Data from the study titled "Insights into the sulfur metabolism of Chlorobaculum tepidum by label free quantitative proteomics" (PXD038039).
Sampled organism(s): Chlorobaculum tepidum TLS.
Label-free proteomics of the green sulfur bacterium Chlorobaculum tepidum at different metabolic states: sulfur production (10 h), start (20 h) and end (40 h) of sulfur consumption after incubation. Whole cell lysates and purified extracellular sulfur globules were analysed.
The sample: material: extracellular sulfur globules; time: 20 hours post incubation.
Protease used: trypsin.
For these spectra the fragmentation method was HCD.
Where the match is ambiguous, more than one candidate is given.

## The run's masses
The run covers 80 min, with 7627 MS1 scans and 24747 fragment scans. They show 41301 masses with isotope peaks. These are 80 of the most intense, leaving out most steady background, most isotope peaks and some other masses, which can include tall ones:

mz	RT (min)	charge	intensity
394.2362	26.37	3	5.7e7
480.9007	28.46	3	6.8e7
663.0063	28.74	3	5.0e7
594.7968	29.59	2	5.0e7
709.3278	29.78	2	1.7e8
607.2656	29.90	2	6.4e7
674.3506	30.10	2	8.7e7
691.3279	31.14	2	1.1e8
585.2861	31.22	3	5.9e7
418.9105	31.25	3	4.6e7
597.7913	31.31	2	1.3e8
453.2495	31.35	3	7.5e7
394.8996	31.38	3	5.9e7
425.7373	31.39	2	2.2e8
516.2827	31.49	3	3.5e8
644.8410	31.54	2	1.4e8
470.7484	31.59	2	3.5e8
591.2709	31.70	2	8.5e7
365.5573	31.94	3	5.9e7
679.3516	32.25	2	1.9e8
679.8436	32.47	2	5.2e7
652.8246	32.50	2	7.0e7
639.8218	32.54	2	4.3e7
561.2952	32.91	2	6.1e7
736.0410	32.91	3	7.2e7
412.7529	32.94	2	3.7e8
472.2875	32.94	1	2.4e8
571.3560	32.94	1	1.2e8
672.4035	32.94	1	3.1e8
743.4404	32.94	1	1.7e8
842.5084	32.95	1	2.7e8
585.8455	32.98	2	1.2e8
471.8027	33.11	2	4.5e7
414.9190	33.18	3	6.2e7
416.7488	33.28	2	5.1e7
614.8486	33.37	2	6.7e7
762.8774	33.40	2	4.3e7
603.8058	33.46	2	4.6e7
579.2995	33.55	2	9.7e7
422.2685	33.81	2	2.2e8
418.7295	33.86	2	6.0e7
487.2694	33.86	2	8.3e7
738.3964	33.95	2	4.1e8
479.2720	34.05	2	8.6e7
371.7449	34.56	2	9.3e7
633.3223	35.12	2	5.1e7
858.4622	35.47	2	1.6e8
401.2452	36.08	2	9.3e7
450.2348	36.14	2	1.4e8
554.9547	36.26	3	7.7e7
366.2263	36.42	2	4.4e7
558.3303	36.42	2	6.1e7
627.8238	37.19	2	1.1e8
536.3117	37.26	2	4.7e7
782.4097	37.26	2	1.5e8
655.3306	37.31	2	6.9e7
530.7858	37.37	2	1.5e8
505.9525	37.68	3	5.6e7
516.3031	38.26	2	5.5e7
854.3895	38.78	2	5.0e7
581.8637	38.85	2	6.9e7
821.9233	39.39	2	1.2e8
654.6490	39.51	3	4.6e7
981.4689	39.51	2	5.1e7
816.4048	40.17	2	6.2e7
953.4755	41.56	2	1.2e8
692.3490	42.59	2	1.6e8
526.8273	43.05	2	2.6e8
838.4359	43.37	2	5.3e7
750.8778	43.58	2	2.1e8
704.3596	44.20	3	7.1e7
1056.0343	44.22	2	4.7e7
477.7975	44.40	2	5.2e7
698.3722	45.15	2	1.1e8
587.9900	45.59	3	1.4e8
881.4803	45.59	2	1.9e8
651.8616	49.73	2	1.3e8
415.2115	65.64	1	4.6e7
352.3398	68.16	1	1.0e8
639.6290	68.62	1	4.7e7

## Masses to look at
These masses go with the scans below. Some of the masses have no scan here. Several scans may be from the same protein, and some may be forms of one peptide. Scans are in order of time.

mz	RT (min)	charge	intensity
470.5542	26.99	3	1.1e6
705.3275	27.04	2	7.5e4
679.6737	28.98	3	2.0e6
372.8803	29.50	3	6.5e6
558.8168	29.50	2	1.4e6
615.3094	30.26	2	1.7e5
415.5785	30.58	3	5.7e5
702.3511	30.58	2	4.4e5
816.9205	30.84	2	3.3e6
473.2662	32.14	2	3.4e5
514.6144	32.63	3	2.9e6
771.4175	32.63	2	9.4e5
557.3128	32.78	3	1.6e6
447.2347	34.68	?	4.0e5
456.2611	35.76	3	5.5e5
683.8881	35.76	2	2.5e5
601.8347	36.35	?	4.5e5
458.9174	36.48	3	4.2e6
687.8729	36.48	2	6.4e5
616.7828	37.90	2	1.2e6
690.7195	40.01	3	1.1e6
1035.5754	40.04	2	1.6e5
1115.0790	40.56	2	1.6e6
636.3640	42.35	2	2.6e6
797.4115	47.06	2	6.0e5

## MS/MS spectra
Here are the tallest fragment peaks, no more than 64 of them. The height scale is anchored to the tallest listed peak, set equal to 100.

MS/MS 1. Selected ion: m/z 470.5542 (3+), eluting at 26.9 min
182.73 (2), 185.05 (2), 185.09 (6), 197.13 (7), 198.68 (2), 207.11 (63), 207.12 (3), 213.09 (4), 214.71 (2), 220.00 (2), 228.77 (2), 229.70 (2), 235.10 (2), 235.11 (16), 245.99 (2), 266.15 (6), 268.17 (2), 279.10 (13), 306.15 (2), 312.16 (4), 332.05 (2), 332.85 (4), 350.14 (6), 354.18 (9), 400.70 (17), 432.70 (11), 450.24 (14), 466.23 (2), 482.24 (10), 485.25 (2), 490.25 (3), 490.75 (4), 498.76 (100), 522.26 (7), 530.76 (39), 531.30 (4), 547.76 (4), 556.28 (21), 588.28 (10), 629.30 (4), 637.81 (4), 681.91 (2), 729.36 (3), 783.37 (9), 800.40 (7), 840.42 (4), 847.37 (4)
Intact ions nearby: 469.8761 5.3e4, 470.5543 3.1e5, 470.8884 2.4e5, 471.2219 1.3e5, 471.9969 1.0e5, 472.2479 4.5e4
Peptide call: AYDPVAM[+15.9949]DEARR, probability 90%
Interpreted peaks:
498.76 y9-CH4SO++
207.11 a2+
530.76 y9++
556.28 y10-CH4SO++
400.70 y7-CH4SO++
235.11 b2+
450.24 y8-CH4SO++
432.70 y7++
482.24 y8++
588.28 y10++
354.18 y9+++
522.26 y9-NH3++
800.40 y7-CH4SO+
266.15 y4++
350.14 b3+
312.16 DPV internal
629.30 y5-NH3+
531.30 y4+
847.37 y7-NH3+
729.36 y6-CH4SO+
268.17 PVA internal

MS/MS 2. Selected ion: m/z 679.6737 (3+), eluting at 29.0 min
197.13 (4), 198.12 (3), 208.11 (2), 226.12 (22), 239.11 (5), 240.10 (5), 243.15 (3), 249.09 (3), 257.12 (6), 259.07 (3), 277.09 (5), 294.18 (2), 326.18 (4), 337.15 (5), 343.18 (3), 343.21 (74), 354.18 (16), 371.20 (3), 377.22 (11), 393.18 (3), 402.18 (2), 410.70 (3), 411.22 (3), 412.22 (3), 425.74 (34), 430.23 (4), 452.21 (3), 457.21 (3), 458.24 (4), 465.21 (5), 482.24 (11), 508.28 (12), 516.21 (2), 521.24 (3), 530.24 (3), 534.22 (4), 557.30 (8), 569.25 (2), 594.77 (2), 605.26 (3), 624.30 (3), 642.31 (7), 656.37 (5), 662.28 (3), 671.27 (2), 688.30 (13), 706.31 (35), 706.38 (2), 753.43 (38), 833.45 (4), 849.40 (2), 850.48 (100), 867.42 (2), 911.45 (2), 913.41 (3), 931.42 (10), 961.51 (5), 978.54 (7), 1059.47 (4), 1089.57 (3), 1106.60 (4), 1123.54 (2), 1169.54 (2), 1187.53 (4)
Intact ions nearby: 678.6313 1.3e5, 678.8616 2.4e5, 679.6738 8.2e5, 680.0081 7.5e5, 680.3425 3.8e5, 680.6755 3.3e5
Peptide call: M[+15.9949]EKEATPQQQPPVVDPAR, probability 99%
Interpreted peaks:
850.48 y8+
343.21 y3+
753.43 y7+
706.31 b6+
425.74 y8++
226.12 PQ internal
354.18 PQQ internal
688.30 b6-H2O+
508.28 PPVVD internal
377.22 y7++
482.24 PQQQ internal
931.42 b8+
557.30 y5+
642.31 b6-CH4SO+
978.54 y9+
257.12 QQ internal
656.37 y6+
277.09 b2+
961.51 y9-NH3+
458.24 y4+
197.13 PV internal
1059.47 b9+
833.45 y8-NH3+
1106.60 y10+
326.18 y3-NH3+
534.22 b4+
430.23 KEAT internal
1187.53 b10+
605.26 b5+
530.24 b9++
913.41 b8-H2O+
1089.57 y10-NH3+
249.09 a2+
521.24 b9-H2O++
393.18 b7-H2O++
259.07 b2-H2O+
198.12 PQ-CO internal
411.22 PVVD internal
457.21 b8-H2O++
294.18 PPV internal
402.18 b7++
516.21 b4-H2O+
1123.54 b10-CH4SO+
867.42 b8-CH4SO+

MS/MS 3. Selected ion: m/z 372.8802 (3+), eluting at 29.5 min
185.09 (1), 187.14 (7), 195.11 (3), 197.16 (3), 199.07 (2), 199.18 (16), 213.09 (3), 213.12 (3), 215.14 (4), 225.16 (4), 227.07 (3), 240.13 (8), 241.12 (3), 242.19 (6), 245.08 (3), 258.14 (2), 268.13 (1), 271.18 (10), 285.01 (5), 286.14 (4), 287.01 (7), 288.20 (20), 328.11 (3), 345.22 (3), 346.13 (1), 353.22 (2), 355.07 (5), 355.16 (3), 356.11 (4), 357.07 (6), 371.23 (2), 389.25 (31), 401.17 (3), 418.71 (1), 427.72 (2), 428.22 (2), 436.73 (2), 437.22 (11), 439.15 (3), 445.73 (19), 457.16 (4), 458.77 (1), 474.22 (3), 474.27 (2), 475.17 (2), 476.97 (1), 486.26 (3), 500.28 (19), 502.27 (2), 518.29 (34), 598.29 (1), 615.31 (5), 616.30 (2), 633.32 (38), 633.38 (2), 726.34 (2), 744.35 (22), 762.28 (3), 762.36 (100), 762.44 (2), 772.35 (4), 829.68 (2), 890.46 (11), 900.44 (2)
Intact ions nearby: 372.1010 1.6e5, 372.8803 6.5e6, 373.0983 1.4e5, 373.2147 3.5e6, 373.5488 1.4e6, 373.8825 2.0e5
Peptide call: LLKEDETLR, probability 99%
Interpreted peaks:
762.36 y6+
633.32 y5+
518.29 y4+
389.25 y3+
744.35 y6-H2O+
288.20 y2+
445.73 y7++
500.28 y4-H2O+
199.18 a2+
890.46 y7+
437.22 y7-NH3++
271.18 y2-NH3+
240.13 KE-H2O internal
187.14 TL-CO internal
242.19 LK internal
615.31 y5-H2O+
215.14 TL internal
328.11 DET-H2O internal
227.07 ED-H2O internal
245.08 ED internal
486.26 LKED internal
436.73 y7-H2O++
502.27 y8++
353.22 LKE-H2O internal
616.30 y5-NH3+
258.14 KE internal
371.23 LKE internal
475.17 EDET internal
346.13 DET internal

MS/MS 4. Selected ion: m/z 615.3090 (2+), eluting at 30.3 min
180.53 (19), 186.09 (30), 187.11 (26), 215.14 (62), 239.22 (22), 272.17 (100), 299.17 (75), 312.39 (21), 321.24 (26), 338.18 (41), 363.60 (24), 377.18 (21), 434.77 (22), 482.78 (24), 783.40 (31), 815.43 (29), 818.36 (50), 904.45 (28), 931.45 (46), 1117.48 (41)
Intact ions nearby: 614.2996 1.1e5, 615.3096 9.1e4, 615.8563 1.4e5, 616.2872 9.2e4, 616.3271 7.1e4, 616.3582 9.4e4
Peptide call: NALLSSEQDPR, probability 90%
Interpreted peaks:
272.17 y2+
299.17 b3+
818.36 y7+
931.45 y8+
186.09 b2+

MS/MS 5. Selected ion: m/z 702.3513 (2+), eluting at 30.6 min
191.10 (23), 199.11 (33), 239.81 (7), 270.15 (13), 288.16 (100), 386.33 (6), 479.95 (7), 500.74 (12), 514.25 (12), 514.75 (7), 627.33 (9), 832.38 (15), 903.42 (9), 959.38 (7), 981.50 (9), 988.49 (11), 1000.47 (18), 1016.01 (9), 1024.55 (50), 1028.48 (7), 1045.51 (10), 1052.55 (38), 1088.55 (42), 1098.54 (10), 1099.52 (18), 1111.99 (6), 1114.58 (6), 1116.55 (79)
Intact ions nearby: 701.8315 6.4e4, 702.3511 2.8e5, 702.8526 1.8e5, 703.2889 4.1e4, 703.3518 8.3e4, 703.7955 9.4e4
Peptide call: QQVRDM[+15.9949]LTGAPTA, probability 90%
Interpreted peaks:
288.16 y3+
1116.55 b10+
1088.55 a10+
1052.55 b10-CH4SO+
199.11 PT internal
191.10 y2+
1099.52 b10-NH3+
270.15 y3-H2O+
514.25 b9-H2O++
988.49 b8+
1098.54 b10-H2O+
1045.51 b9+
627.33 b5+
1028.48 b9-NH3+
514.75 b9-NH3++

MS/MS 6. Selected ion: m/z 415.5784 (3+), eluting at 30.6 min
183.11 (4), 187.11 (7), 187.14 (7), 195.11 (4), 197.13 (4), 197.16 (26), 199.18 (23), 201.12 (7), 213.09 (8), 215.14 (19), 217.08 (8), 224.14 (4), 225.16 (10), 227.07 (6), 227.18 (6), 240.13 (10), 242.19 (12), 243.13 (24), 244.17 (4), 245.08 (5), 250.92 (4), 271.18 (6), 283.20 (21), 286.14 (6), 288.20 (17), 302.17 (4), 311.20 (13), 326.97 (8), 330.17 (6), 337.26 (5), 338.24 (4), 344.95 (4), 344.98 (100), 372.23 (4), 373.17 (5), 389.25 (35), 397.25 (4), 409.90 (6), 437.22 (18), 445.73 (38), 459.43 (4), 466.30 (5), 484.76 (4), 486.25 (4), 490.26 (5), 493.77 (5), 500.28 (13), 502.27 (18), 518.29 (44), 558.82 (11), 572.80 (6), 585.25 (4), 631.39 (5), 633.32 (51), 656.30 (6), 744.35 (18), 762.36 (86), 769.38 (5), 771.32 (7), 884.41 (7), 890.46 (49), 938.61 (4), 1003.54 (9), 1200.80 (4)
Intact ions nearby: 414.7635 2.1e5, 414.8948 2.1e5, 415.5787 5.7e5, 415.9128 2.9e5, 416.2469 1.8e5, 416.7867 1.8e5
Relative to scan 3, this peptide measures about 128.09 Da heavier. Recurring here: scan 3's y2+, y3+, y4+, y5+, y6+, y7+, y7++ and y8++.
Peptide call: KLLKEDETLR, probability 99%
Interpreted peaks:
762.36 y6+
633.32 y5+
890.46 y7+
518.29 y4+
445.73 y7++
389.25 y3+
199.18 LL-CO internal
215.14 TL internal
502.27 y8++
437.22 y7-NH3++
744.35 y6-H2O+
288.20 y2+
500.28 y4-H2O+
242.19 b2+
558.82 y9++
225.16 b2-NH3+
1003.54 y8+
217.08 ED-CO internal
187.14 TL-CO internal
409.90 p-NH3+++
271.18 y2-NH3+
227.07 ED-H2O internal
227.18 LL internal
245.08 ED internal
337.26 b3-H2O+
373.17 y6-NH3++
338.24 b3-NH3+
372.23 y3-NH3+
486.25 LKED internal
197.13 TL-H2O internal

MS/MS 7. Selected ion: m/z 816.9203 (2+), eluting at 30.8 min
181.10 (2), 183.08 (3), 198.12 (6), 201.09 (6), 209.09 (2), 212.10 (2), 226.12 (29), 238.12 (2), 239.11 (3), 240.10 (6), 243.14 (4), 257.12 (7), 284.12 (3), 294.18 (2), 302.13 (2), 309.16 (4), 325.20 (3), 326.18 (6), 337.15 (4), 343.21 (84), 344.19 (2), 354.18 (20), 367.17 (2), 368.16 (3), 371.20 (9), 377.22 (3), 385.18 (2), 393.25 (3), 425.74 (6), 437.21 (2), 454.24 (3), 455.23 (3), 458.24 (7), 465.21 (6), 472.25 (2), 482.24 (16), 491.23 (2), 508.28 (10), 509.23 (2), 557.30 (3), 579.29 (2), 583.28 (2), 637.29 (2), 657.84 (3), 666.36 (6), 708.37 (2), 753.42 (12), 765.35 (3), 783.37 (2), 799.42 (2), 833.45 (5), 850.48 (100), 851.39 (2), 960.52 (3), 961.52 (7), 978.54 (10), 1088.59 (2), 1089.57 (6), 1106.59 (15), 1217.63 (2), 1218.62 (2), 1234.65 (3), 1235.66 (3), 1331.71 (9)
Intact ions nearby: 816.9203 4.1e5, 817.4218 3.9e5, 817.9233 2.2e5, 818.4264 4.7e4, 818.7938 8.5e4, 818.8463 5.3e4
Against scan 2, the neutral mass is about 404.17 Da lighter. Shared peaks include scan 2's y4+, y5+, y7+, y7++, y8+, y8++, y9+ and y10+. Shifted by that mass: that scan's b5+ to 201.09 (b2+ here), b6+ to 302.13 (b3+ here), b10+ to 783.37 (b7+ here).
Peptide call: EATPQQQPPVVDPAR, probability 99%
Interpreted peaks:
850.48 y8+
343.21 y3+
226.12 PQ internal
354.18 PQQ internal
482.24 PQQQ internal
1106.59 y10+
753.42 y7+
508.28 PPVVD internal
978.54 y9+
1331.71 y12+
961.52 y9-NH3+
257.12 QQ internal
458.24 y4+
326.18 y3-NH3+
666.36 y12++
198.12 PQ-CO internal
425.74 y8++
1089.57 y10-NH3+
201.09 b2+
833.45 y8-NH3+
284.12 b3-H2O+
557.30 y5+
960.52 y9-H2O+
393.25 PPVV internal
325.20 y3-H2O+
1235.66 y11+ isotope
765.35 b7-H2O+
377.22 y7++
183.08 b2-H2O+
455.23 TPQQ internal
1234.65 y11+
657.84 y12-NH3++
294.18 PPV internal
1217.63 y11-NH3+
385.18 QQQ internal
579.29 PQQQP internal
1088.59 y10-H2O+
509.23 b5-H2O+
637.29 b6-H2O+
783.37 b7+
302.13 b3+
708.37 y13-NH3++

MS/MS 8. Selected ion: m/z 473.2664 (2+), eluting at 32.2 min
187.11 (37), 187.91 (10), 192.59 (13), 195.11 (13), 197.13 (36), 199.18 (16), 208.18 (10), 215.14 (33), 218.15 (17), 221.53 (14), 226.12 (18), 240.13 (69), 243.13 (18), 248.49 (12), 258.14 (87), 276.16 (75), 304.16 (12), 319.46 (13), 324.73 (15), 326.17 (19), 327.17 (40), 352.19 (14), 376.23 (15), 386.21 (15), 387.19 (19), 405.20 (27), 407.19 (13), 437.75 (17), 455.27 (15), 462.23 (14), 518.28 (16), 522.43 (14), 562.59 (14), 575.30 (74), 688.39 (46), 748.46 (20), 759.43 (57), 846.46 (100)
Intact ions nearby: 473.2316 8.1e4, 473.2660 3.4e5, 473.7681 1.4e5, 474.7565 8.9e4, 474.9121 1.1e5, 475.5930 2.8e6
Peptide call: VSALGIEEK, probability 99%
Interpreted peaks:
846.46 y8+
258.14 b3+
276.16 y2+
575.30 y5+
240.13 b3-H2O+
759.43 y7+
688.39 y6+
187.11 b2+
215.14 IE-CO internal
405.20 y3+
387.19 y3-H2O+
243.13 IE internal
518.28 y4+

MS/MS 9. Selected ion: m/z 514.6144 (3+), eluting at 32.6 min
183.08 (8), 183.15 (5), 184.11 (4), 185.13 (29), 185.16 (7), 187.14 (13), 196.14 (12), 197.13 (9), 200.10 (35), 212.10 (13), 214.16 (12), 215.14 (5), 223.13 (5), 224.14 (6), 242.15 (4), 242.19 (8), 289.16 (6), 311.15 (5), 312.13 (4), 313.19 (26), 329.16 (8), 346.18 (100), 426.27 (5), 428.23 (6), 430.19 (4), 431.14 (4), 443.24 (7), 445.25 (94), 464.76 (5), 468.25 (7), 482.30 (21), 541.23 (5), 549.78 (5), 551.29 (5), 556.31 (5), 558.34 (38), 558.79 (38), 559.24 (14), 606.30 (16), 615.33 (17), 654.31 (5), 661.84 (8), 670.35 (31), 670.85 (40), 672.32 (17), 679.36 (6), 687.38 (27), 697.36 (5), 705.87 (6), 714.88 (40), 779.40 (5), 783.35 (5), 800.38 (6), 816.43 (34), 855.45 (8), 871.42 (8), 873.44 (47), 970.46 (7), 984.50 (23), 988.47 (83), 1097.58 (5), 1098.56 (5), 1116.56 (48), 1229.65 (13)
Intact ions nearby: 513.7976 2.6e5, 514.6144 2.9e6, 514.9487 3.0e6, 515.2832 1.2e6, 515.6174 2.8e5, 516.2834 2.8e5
Peptide call: IAQIKDGEELVGNR, probability 99%
Interpreted peaks:
346.18 y3+
445.25 y4+
988.47 y9+
1116.56 y10+
873.44 y8+
670.85 y12-NH3++
714.88 y13++
558.34 y5+
558.79 y10++
200.10 AQ internal
670.35 y6-NH3+
185.13 b2+
687.38 y6+
313.19 b3+
984.50 b9+
615.33 y11++
1229.65 y11+
214.16 QI-CO internal
329.16 y3-NH3+
242.19 IK internal
970.46 y9-H2O+
705.87 y13-H2O++
679.36 y12++
289.16 y2+
549.78 y10-H2O++
223.13 y4++
1098.56 y10-H2O+
1097.58 b10+
426.27 b4+
431.14 DGEE internal
430.19 KDGE internal
242.15 QI internal

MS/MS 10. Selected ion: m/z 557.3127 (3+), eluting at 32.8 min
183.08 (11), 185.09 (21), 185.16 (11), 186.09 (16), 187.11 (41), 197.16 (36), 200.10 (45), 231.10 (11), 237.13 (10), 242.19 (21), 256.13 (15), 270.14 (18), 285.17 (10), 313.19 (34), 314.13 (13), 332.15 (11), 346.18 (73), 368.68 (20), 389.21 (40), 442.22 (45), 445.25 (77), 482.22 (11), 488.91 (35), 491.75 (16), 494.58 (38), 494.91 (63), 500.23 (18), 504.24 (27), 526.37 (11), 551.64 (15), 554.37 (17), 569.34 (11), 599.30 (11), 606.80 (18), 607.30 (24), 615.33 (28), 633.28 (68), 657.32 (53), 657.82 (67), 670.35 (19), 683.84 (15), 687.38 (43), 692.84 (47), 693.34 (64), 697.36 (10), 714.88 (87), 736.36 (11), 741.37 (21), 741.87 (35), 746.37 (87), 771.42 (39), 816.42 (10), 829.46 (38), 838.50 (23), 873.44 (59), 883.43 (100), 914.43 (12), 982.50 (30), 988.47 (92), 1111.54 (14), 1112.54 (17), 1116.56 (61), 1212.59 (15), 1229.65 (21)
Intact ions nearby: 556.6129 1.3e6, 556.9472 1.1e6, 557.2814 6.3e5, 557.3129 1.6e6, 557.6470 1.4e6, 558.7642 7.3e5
Against scan 9, this peptide measures about 128.09 Da heavier. The peaks in common include that scan's y4+, y6+, y8+, y9+, y10+, y11+, y11++ and y13++. Shifted by that mass: that scan's b4+ to 554.37 (b5+ here).
Peptide call: KIAQIKDGEELVGNR, probability 99%
Interpreted peaks:
988.47 y9+
714.88 y13++
445.25 y4+
346.18 y3+
1116.56 y10+
873.44 y8+
687.38 y6+
771.42 y14++
313.19 IAQ internal
615.33 y11++
242.19 b2+
1229.65 y11+
670.35 y6-NH3+
554.37 b5+
551.64 p-NH3+++
526.37 a5+
816.42 y7+
Further peaks fit a co-eluting peptide: VSPATTEVHIEDVDR, charge 3, m/z 556.61; its peaks: b2+ 187.11, y3+ 389.21, y4+ 504.24, y5+ 633.28, y6+ 746.37, y7+ 883.43, y8+ 982.50, y9+ 1111.54, y10+ 1212.59

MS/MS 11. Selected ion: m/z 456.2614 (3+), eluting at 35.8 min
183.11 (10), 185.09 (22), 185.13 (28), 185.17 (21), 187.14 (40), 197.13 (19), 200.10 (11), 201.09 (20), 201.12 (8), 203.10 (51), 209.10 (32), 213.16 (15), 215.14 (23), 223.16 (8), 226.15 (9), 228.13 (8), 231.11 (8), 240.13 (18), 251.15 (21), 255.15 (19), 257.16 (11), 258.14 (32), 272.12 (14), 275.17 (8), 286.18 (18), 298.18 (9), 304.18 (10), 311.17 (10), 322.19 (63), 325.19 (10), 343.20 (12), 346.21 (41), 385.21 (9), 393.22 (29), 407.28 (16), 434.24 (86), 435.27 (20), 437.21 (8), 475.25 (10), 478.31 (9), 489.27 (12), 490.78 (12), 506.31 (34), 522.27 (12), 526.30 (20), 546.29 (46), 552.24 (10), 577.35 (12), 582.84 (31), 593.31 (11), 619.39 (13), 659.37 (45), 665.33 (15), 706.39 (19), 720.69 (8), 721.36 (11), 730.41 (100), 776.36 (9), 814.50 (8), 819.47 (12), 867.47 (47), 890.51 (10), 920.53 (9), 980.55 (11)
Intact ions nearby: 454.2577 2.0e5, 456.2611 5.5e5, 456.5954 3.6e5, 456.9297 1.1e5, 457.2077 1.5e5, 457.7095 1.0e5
Peptide call: TTLALHAIAEAQK, probability 99%
Interpreted peaks:
730.41 y7+
434.24 y8++
322.19 ALH internal
203.10 b2+
867.47 y8+
546.29 y5+
659.37 y6+
346.21 y3+
187.14 TL-CO internal
209.10 HA internal
258.14 y2-NH3+
582.84 y11++
393.22 ALHA internal
185.13 LA internal
215.14 TL internal
185.09 b2-H2O+
251.15 LH internal
435.27 LALH internal
526.30 y10++
201.09 AE internal
197.13 TL-H2O internal
286.18 TLA internal
272.12 AEA internal
490.78 y9++
980.55 y9+
200.10 AQ internal
257.16 y2-H2O+
475.25 y4+
385.21 AIAE internal
298.18 b3-H2O+
275.17 y2+
223.16 LH-CO internal

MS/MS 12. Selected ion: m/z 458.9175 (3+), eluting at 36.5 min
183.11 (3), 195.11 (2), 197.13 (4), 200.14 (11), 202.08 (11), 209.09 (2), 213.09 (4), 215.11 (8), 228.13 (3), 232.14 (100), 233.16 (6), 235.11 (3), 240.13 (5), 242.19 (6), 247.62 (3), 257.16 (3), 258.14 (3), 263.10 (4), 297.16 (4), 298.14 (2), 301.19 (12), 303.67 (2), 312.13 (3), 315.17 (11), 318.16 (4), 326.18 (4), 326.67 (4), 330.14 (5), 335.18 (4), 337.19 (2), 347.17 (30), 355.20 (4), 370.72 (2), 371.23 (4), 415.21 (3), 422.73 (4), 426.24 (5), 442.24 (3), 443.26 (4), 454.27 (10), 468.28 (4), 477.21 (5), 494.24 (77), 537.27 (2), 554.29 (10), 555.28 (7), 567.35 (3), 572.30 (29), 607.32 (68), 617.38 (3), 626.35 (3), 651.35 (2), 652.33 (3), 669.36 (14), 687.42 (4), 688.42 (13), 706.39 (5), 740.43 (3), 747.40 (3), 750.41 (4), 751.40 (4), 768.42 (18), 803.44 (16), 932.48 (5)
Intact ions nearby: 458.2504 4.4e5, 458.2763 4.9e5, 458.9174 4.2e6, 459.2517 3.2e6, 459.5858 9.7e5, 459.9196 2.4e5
Peptide call: NSLKEPVIFDGR, probability 99%
Interpreted peaks:
232.14 y2+
494.24 y4+
607.32 y5+
347.17 y3+
572.30 b5+
768.42 b7+
803.44 y7+
669.36 b6+
315.17 b3+
202.08 b2+
554.29 b5-H2O+
454.27 KEPV internal
215.11 y2-NH3+
555.28 b5-NH3+
242.19 LK internal
330.14 y3-NH3+
477.21 y4-NH3+
932.48 y8+
426.24 b4-NH3+
706.39 y6+
240.13 KE-H2O internal
335.18 b6++
326.18 b6-H2O++
297.16 b3-H2O+
468.28 LKEP internal
197.13 PV internal
263.10 FD internal
750.41 b7-H2O+
443.26 b4+
355.20 KEP internal
371.23 LKE internal
326.67 b6-NH3++
751.40 b7-NH3+
235.11 FD-CO internal
740.43 a7+
258.14 KE internal
652.33 b6-NH3+
247.62 y4++
337.19 KEP-H2O internal
651.35 b6-H2O+
298.14 b3-NH3+

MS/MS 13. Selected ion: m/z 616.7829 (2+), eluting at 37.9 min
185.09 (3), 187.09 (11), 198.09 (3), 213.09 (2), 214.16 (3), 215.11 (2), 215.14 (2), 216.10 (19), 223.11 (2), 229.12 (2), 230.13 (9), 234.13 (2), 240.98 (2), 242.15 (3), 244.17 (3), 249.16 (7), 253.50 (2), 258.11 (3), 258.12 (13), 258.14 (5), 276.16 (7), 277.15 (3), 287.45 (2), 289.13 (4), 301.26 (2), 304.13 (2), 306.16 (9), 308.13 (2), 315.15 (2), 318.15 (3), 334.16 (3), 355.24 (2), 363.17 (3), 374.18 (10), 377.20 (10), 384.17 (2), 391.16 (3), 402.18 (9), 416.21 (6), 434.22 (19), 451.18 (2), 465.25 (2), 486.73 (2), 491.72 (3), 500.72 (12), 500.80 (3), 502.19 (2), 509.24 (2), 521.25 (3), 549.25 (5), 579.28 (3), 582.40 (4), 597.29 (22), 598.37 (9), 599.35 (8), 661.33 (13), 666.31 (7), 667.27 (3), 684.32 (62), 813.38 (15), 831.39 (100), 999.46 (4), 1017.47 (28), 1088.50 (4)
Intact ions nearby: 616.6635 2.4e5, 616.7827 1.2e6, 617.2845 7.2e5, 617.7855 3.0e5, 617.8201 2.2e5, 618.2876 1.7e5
Peptide call: SGAWFSYGTEK, probability 99%
Interpreted peaks:
831.39 y7+
684.32 y6+
1017.47 y8+
597.29 y5+
216.10 b3+
434.22 y4+
813.38 y7-H2O+
258.12 AW internal
500.72 y8-NH3++
374.18 a4+
377.20 y3+
230.13 AW-CO internal
306.16 WF-CO internal
402.18 b4+
276.16 y2+
666.31 y6-H2O+
416.21 y4-H2O+
258.14 y2-H2O+
549.25 b5+
1088.50 y9+
999.46 y8-H2O+
521.25 a5+
334.16 WF internal
198.09 b3-H2O+
579.28 y5-H2O+
509.24 y8++
451.18 YGTE internal
384.17 b4-H2O+
315.15 GAW internal
308.13 SYG internal

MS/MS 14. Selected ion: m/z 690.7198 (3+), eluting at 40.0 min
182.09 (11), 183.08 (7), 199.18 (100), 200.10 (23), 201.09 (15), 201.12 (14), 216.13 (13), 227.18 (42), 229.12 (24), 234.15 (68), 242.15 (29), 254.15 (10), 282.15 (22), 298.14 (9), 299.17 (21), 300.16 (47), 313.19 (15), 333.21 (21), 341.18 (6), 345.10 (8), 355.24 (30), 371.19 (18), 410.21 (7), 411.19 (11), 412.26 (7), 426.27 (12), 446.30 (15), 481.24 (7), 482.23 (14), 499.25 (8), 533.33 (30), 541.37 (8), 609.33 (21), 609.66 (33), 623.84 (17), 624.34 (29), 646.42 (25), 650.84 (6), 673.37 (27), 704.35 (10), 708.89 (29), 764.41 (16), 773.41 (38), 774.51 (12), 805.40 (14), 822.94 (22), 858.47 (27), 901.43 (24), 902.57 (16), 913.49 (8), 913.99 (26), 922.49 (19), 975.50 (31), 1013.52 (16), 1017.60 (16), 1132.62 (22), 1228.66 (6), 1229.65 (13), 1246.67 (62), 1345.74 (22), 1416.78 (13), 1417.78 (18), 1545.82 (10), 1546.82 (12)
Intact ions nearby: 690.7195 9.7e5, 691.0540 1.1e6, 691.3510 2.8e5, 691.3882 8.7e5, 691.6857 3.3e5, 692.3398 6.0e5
Peptide call: ILQAVEAVNDDQKLSLVSK, probability 99%
Interpreted peaks:
199.18 a2+
234.15 y2+
1246.67 y11+
300.16 AVE internal
227.18 b2+
773.41 y14++
355.24 b3+
533.33 y5+
242.15 LQ internal
708.89 y13++
858.47 y16++
673.37 y12++
913.99 y17-NH3++
646.42 y6+
229.12 VE internal
200.10 QA internal
822.94 y15++
1132.62 y10+
1345.74 y12+
282.15 AVE-H2O internal
299.17 QAV internal
333.21 y3+
922.49 y17++
1417.78 y13+ isotope
371.19 AVEA internal
623.84 y11++
764.41 y14-H2O++
902.57 y8+
1017.60 y9+
201.09 EA internal
446.30 y4+
313.19 LQA internal
201.12 LS internal
1229.65 y11-NH3+
1416.78 y13+
216.13 y2-H2O+
774.51 y7+
1546.82 y14+ isotope
426.27 b4+
1545.82 y14+
913.49 y17-H2O++
345.10 NDD internal
183.08 EA-H2O internal
412.26 LQAV internal
1228.66 y11-H2O+

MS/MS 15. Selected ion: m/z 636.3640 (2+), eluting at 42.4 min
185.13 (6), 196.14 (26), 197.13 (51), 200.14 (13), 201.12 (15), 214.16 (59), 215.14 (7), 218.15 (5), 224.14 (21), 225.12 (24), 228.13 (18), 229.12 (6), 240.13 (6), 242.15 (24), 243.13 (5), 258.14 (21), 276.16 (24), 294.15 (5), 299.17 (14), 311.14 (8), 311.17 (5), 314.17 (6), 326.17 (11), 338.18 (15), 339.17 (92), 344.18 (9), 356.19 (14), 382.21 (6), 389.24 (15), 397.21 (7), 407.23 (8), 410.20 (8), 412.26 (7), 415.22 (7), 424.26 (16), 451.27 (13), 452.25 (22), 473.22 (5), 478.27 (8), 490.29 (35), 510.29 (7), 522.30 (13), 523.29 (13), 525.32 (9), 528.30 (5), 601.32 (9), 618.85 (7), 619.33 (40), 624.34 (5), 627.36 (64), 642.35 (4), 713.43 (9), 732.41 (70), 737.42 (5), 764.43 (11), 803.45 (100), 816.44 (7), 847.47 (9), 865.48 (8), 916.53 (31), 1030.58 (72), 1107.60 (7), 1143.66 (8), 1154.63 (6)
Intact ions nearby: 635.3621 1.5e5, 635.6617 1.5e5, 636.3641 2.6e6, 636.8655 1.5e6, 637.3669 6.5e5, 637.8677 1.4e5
Peptide call: QLNLAIETLEK, probability 99%
Interpreted peaks:
803.45 y7+
339.17 b3-NH3+
1030.58 y9+
732.41 y6+
627.36 p-H2O++
214.16 a2+
197.13 TL-H2O internal
619.33 y5+
490.29 y4+
916.53 y8+
242.15 b2+
225.12 b2-NH3+
276.16 y2+
452.25 b4-NH3+
224.14 b2-H2O+
258.14 y2-H2O+
228.13 LN internal
338.18 b3-H2O+
389.24 y3+
356.19 b3+
299.17 NLA internal
451.27 b4-H2O+
200.14 LN-CO internal
522.30 b5-H2O+
523.29 b5-NH3+
326.17 IET-H2O internal
764.43 b7-H2O+
344.18 IET internal
601.32 y5-H2O+
1143.66 y10+
865.48 b8-H2O+
415.22 AIET internal
412.26 LNLA internal
1107.60 b10-H2O+
215.14 TL internal
185.13 LA internal
314.17 AIE internal
243.13 IE internal
473.22 ETLE internal

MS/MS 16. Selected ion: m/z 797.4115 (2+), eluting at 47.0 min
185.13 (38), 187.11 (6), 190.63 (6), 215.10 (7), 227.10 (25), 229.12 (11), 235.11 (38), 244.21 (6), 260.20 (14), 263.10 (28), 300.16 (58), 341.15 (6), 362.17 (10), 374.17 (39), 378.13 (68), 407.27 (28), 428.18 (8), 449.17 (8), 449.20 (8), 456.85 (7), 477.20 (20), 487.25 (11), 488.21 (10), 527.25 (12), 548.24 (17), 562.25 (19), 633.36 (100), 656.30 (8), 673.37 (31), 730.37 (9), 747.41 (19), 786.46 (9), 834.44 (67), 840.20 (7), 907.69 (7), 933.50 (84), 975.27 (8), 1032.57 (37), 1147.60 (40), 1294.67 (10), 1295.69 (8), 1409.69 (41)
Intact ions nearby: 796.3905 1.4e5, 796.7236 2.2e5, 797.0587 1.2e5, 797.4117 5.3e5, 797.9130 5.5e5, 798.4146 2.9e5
Peptide call: AIDFDVVSNPEFLK, probability 99%
Interpreted peaks:
633.36 y5+
933.50 y8+
378.13 DFD internal
834.44 y7+
300.16 b3+
1409.69 y12+
1147.60 y10+
374.17 PEF internal
185.13 b2+
235.11 DF-CO internal
1032.57 y9+
263.10 DF internal
407.27 y3+
227.10 PE internal
477.20 DFDV internal
562.25 b5+
747.41 y6+
260.20 y2+
487.25 PEFL internal
229.12 ID internal
362.17 FDV internal
1294.67 y11+
488.21 NPEF internal
730.37 y6-NH3+
428.18 SNPE internal
215.10 DV internal
187.11 VS internal
341.15 NPE internal

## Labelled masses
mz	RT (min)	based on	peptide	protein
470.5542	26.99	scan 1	AYDPVAM[+15.9949]DEARR	UDP-glucose 6-dehydrogenase (Q8KD77)
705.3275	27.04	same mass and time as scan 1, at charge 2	AYDPVAM[+15.9949]DEARR	UDP-glucose 6-dehydrogenase (Q8KD77)
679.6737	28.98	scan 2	M[+15.9949]EKEATPQQQPPVVDPAR	recA
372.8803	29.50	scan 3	LLKEDETLR	recA
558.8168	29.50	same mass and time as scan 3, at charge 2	LLKEDETLR	recA
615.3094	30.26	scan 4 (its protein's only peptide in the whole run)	NALLSSEQDPR	recF (rests on one peptide)
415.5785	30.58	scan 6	KLLKEDETLR	recA
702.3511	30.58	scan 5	QQVRDM[+15.9949]LTGAPTA	recA
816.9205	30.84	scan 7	EATPQQQPPVVDPAR	recA
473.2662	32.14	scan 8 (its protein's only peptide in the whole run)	VSALGIEEK	YknX-like C-terminal permuted SH3-like domain-containing protein (Q8KD34) (rests on one peptide)
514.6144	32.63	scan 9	IAQIKDGEELVGNR	recA
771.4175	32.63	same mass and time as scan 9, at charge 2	IAQIKDGEELVGNR	recA
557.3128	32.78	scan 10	KIAQIKDGEELVGNR	recA
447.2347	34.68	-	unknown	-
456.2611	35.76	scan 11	TTLALHAIAEAQK	recA
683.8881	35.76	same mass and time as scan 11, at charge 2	TTLALHAIAEAQK	recA
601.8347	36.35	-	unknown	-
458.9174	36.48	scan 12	NSLKEPVIFDGR	UDP-glucose 6-dehydrogenase (Q8KD77)
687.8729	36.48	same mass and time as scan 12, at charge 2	NSLKEPVIFDGR	UDP-glucose 6-dehydrogenase (Q8KD77)
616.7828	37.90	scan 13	SGAWFSYGTEK	recA
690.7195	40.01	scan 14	ILQAVEAVNDDQKLSLVSK	UDP-glucose 6-dehydrogenase (Q8KD77)
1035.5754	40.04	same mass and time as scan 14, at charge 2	ILQAVEAVNDDQKLSLVSK	UDP-glucose 6-dehydrogenase (Q8KD77)
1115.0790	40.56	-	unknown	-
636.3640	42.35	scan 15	QLNLAIETLEK	recA
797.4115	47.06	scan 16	AIDFDVVSNPEFLK	UDP-glucose 6-dehydrogenase (Q8KD77)

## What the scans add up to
- Scans 1, 12, 14 and 16: 4 peptides of UDP-glucose 6-dehydrogenase (CT1177, Q8KD77). These scans cover residues 144-157, 287-305, 354-365 and 408-419 of its 445 residues.
- Scans 2, 3, 5, 6, 7, 9, 10, 11, 13 and 15: 10 peptides of Protein RecA (recA, O52393). These scans cover residues 1-18, 21-31, 86-98, 240-254, 300-310, 320-329 and 334-346 of its 346 residues.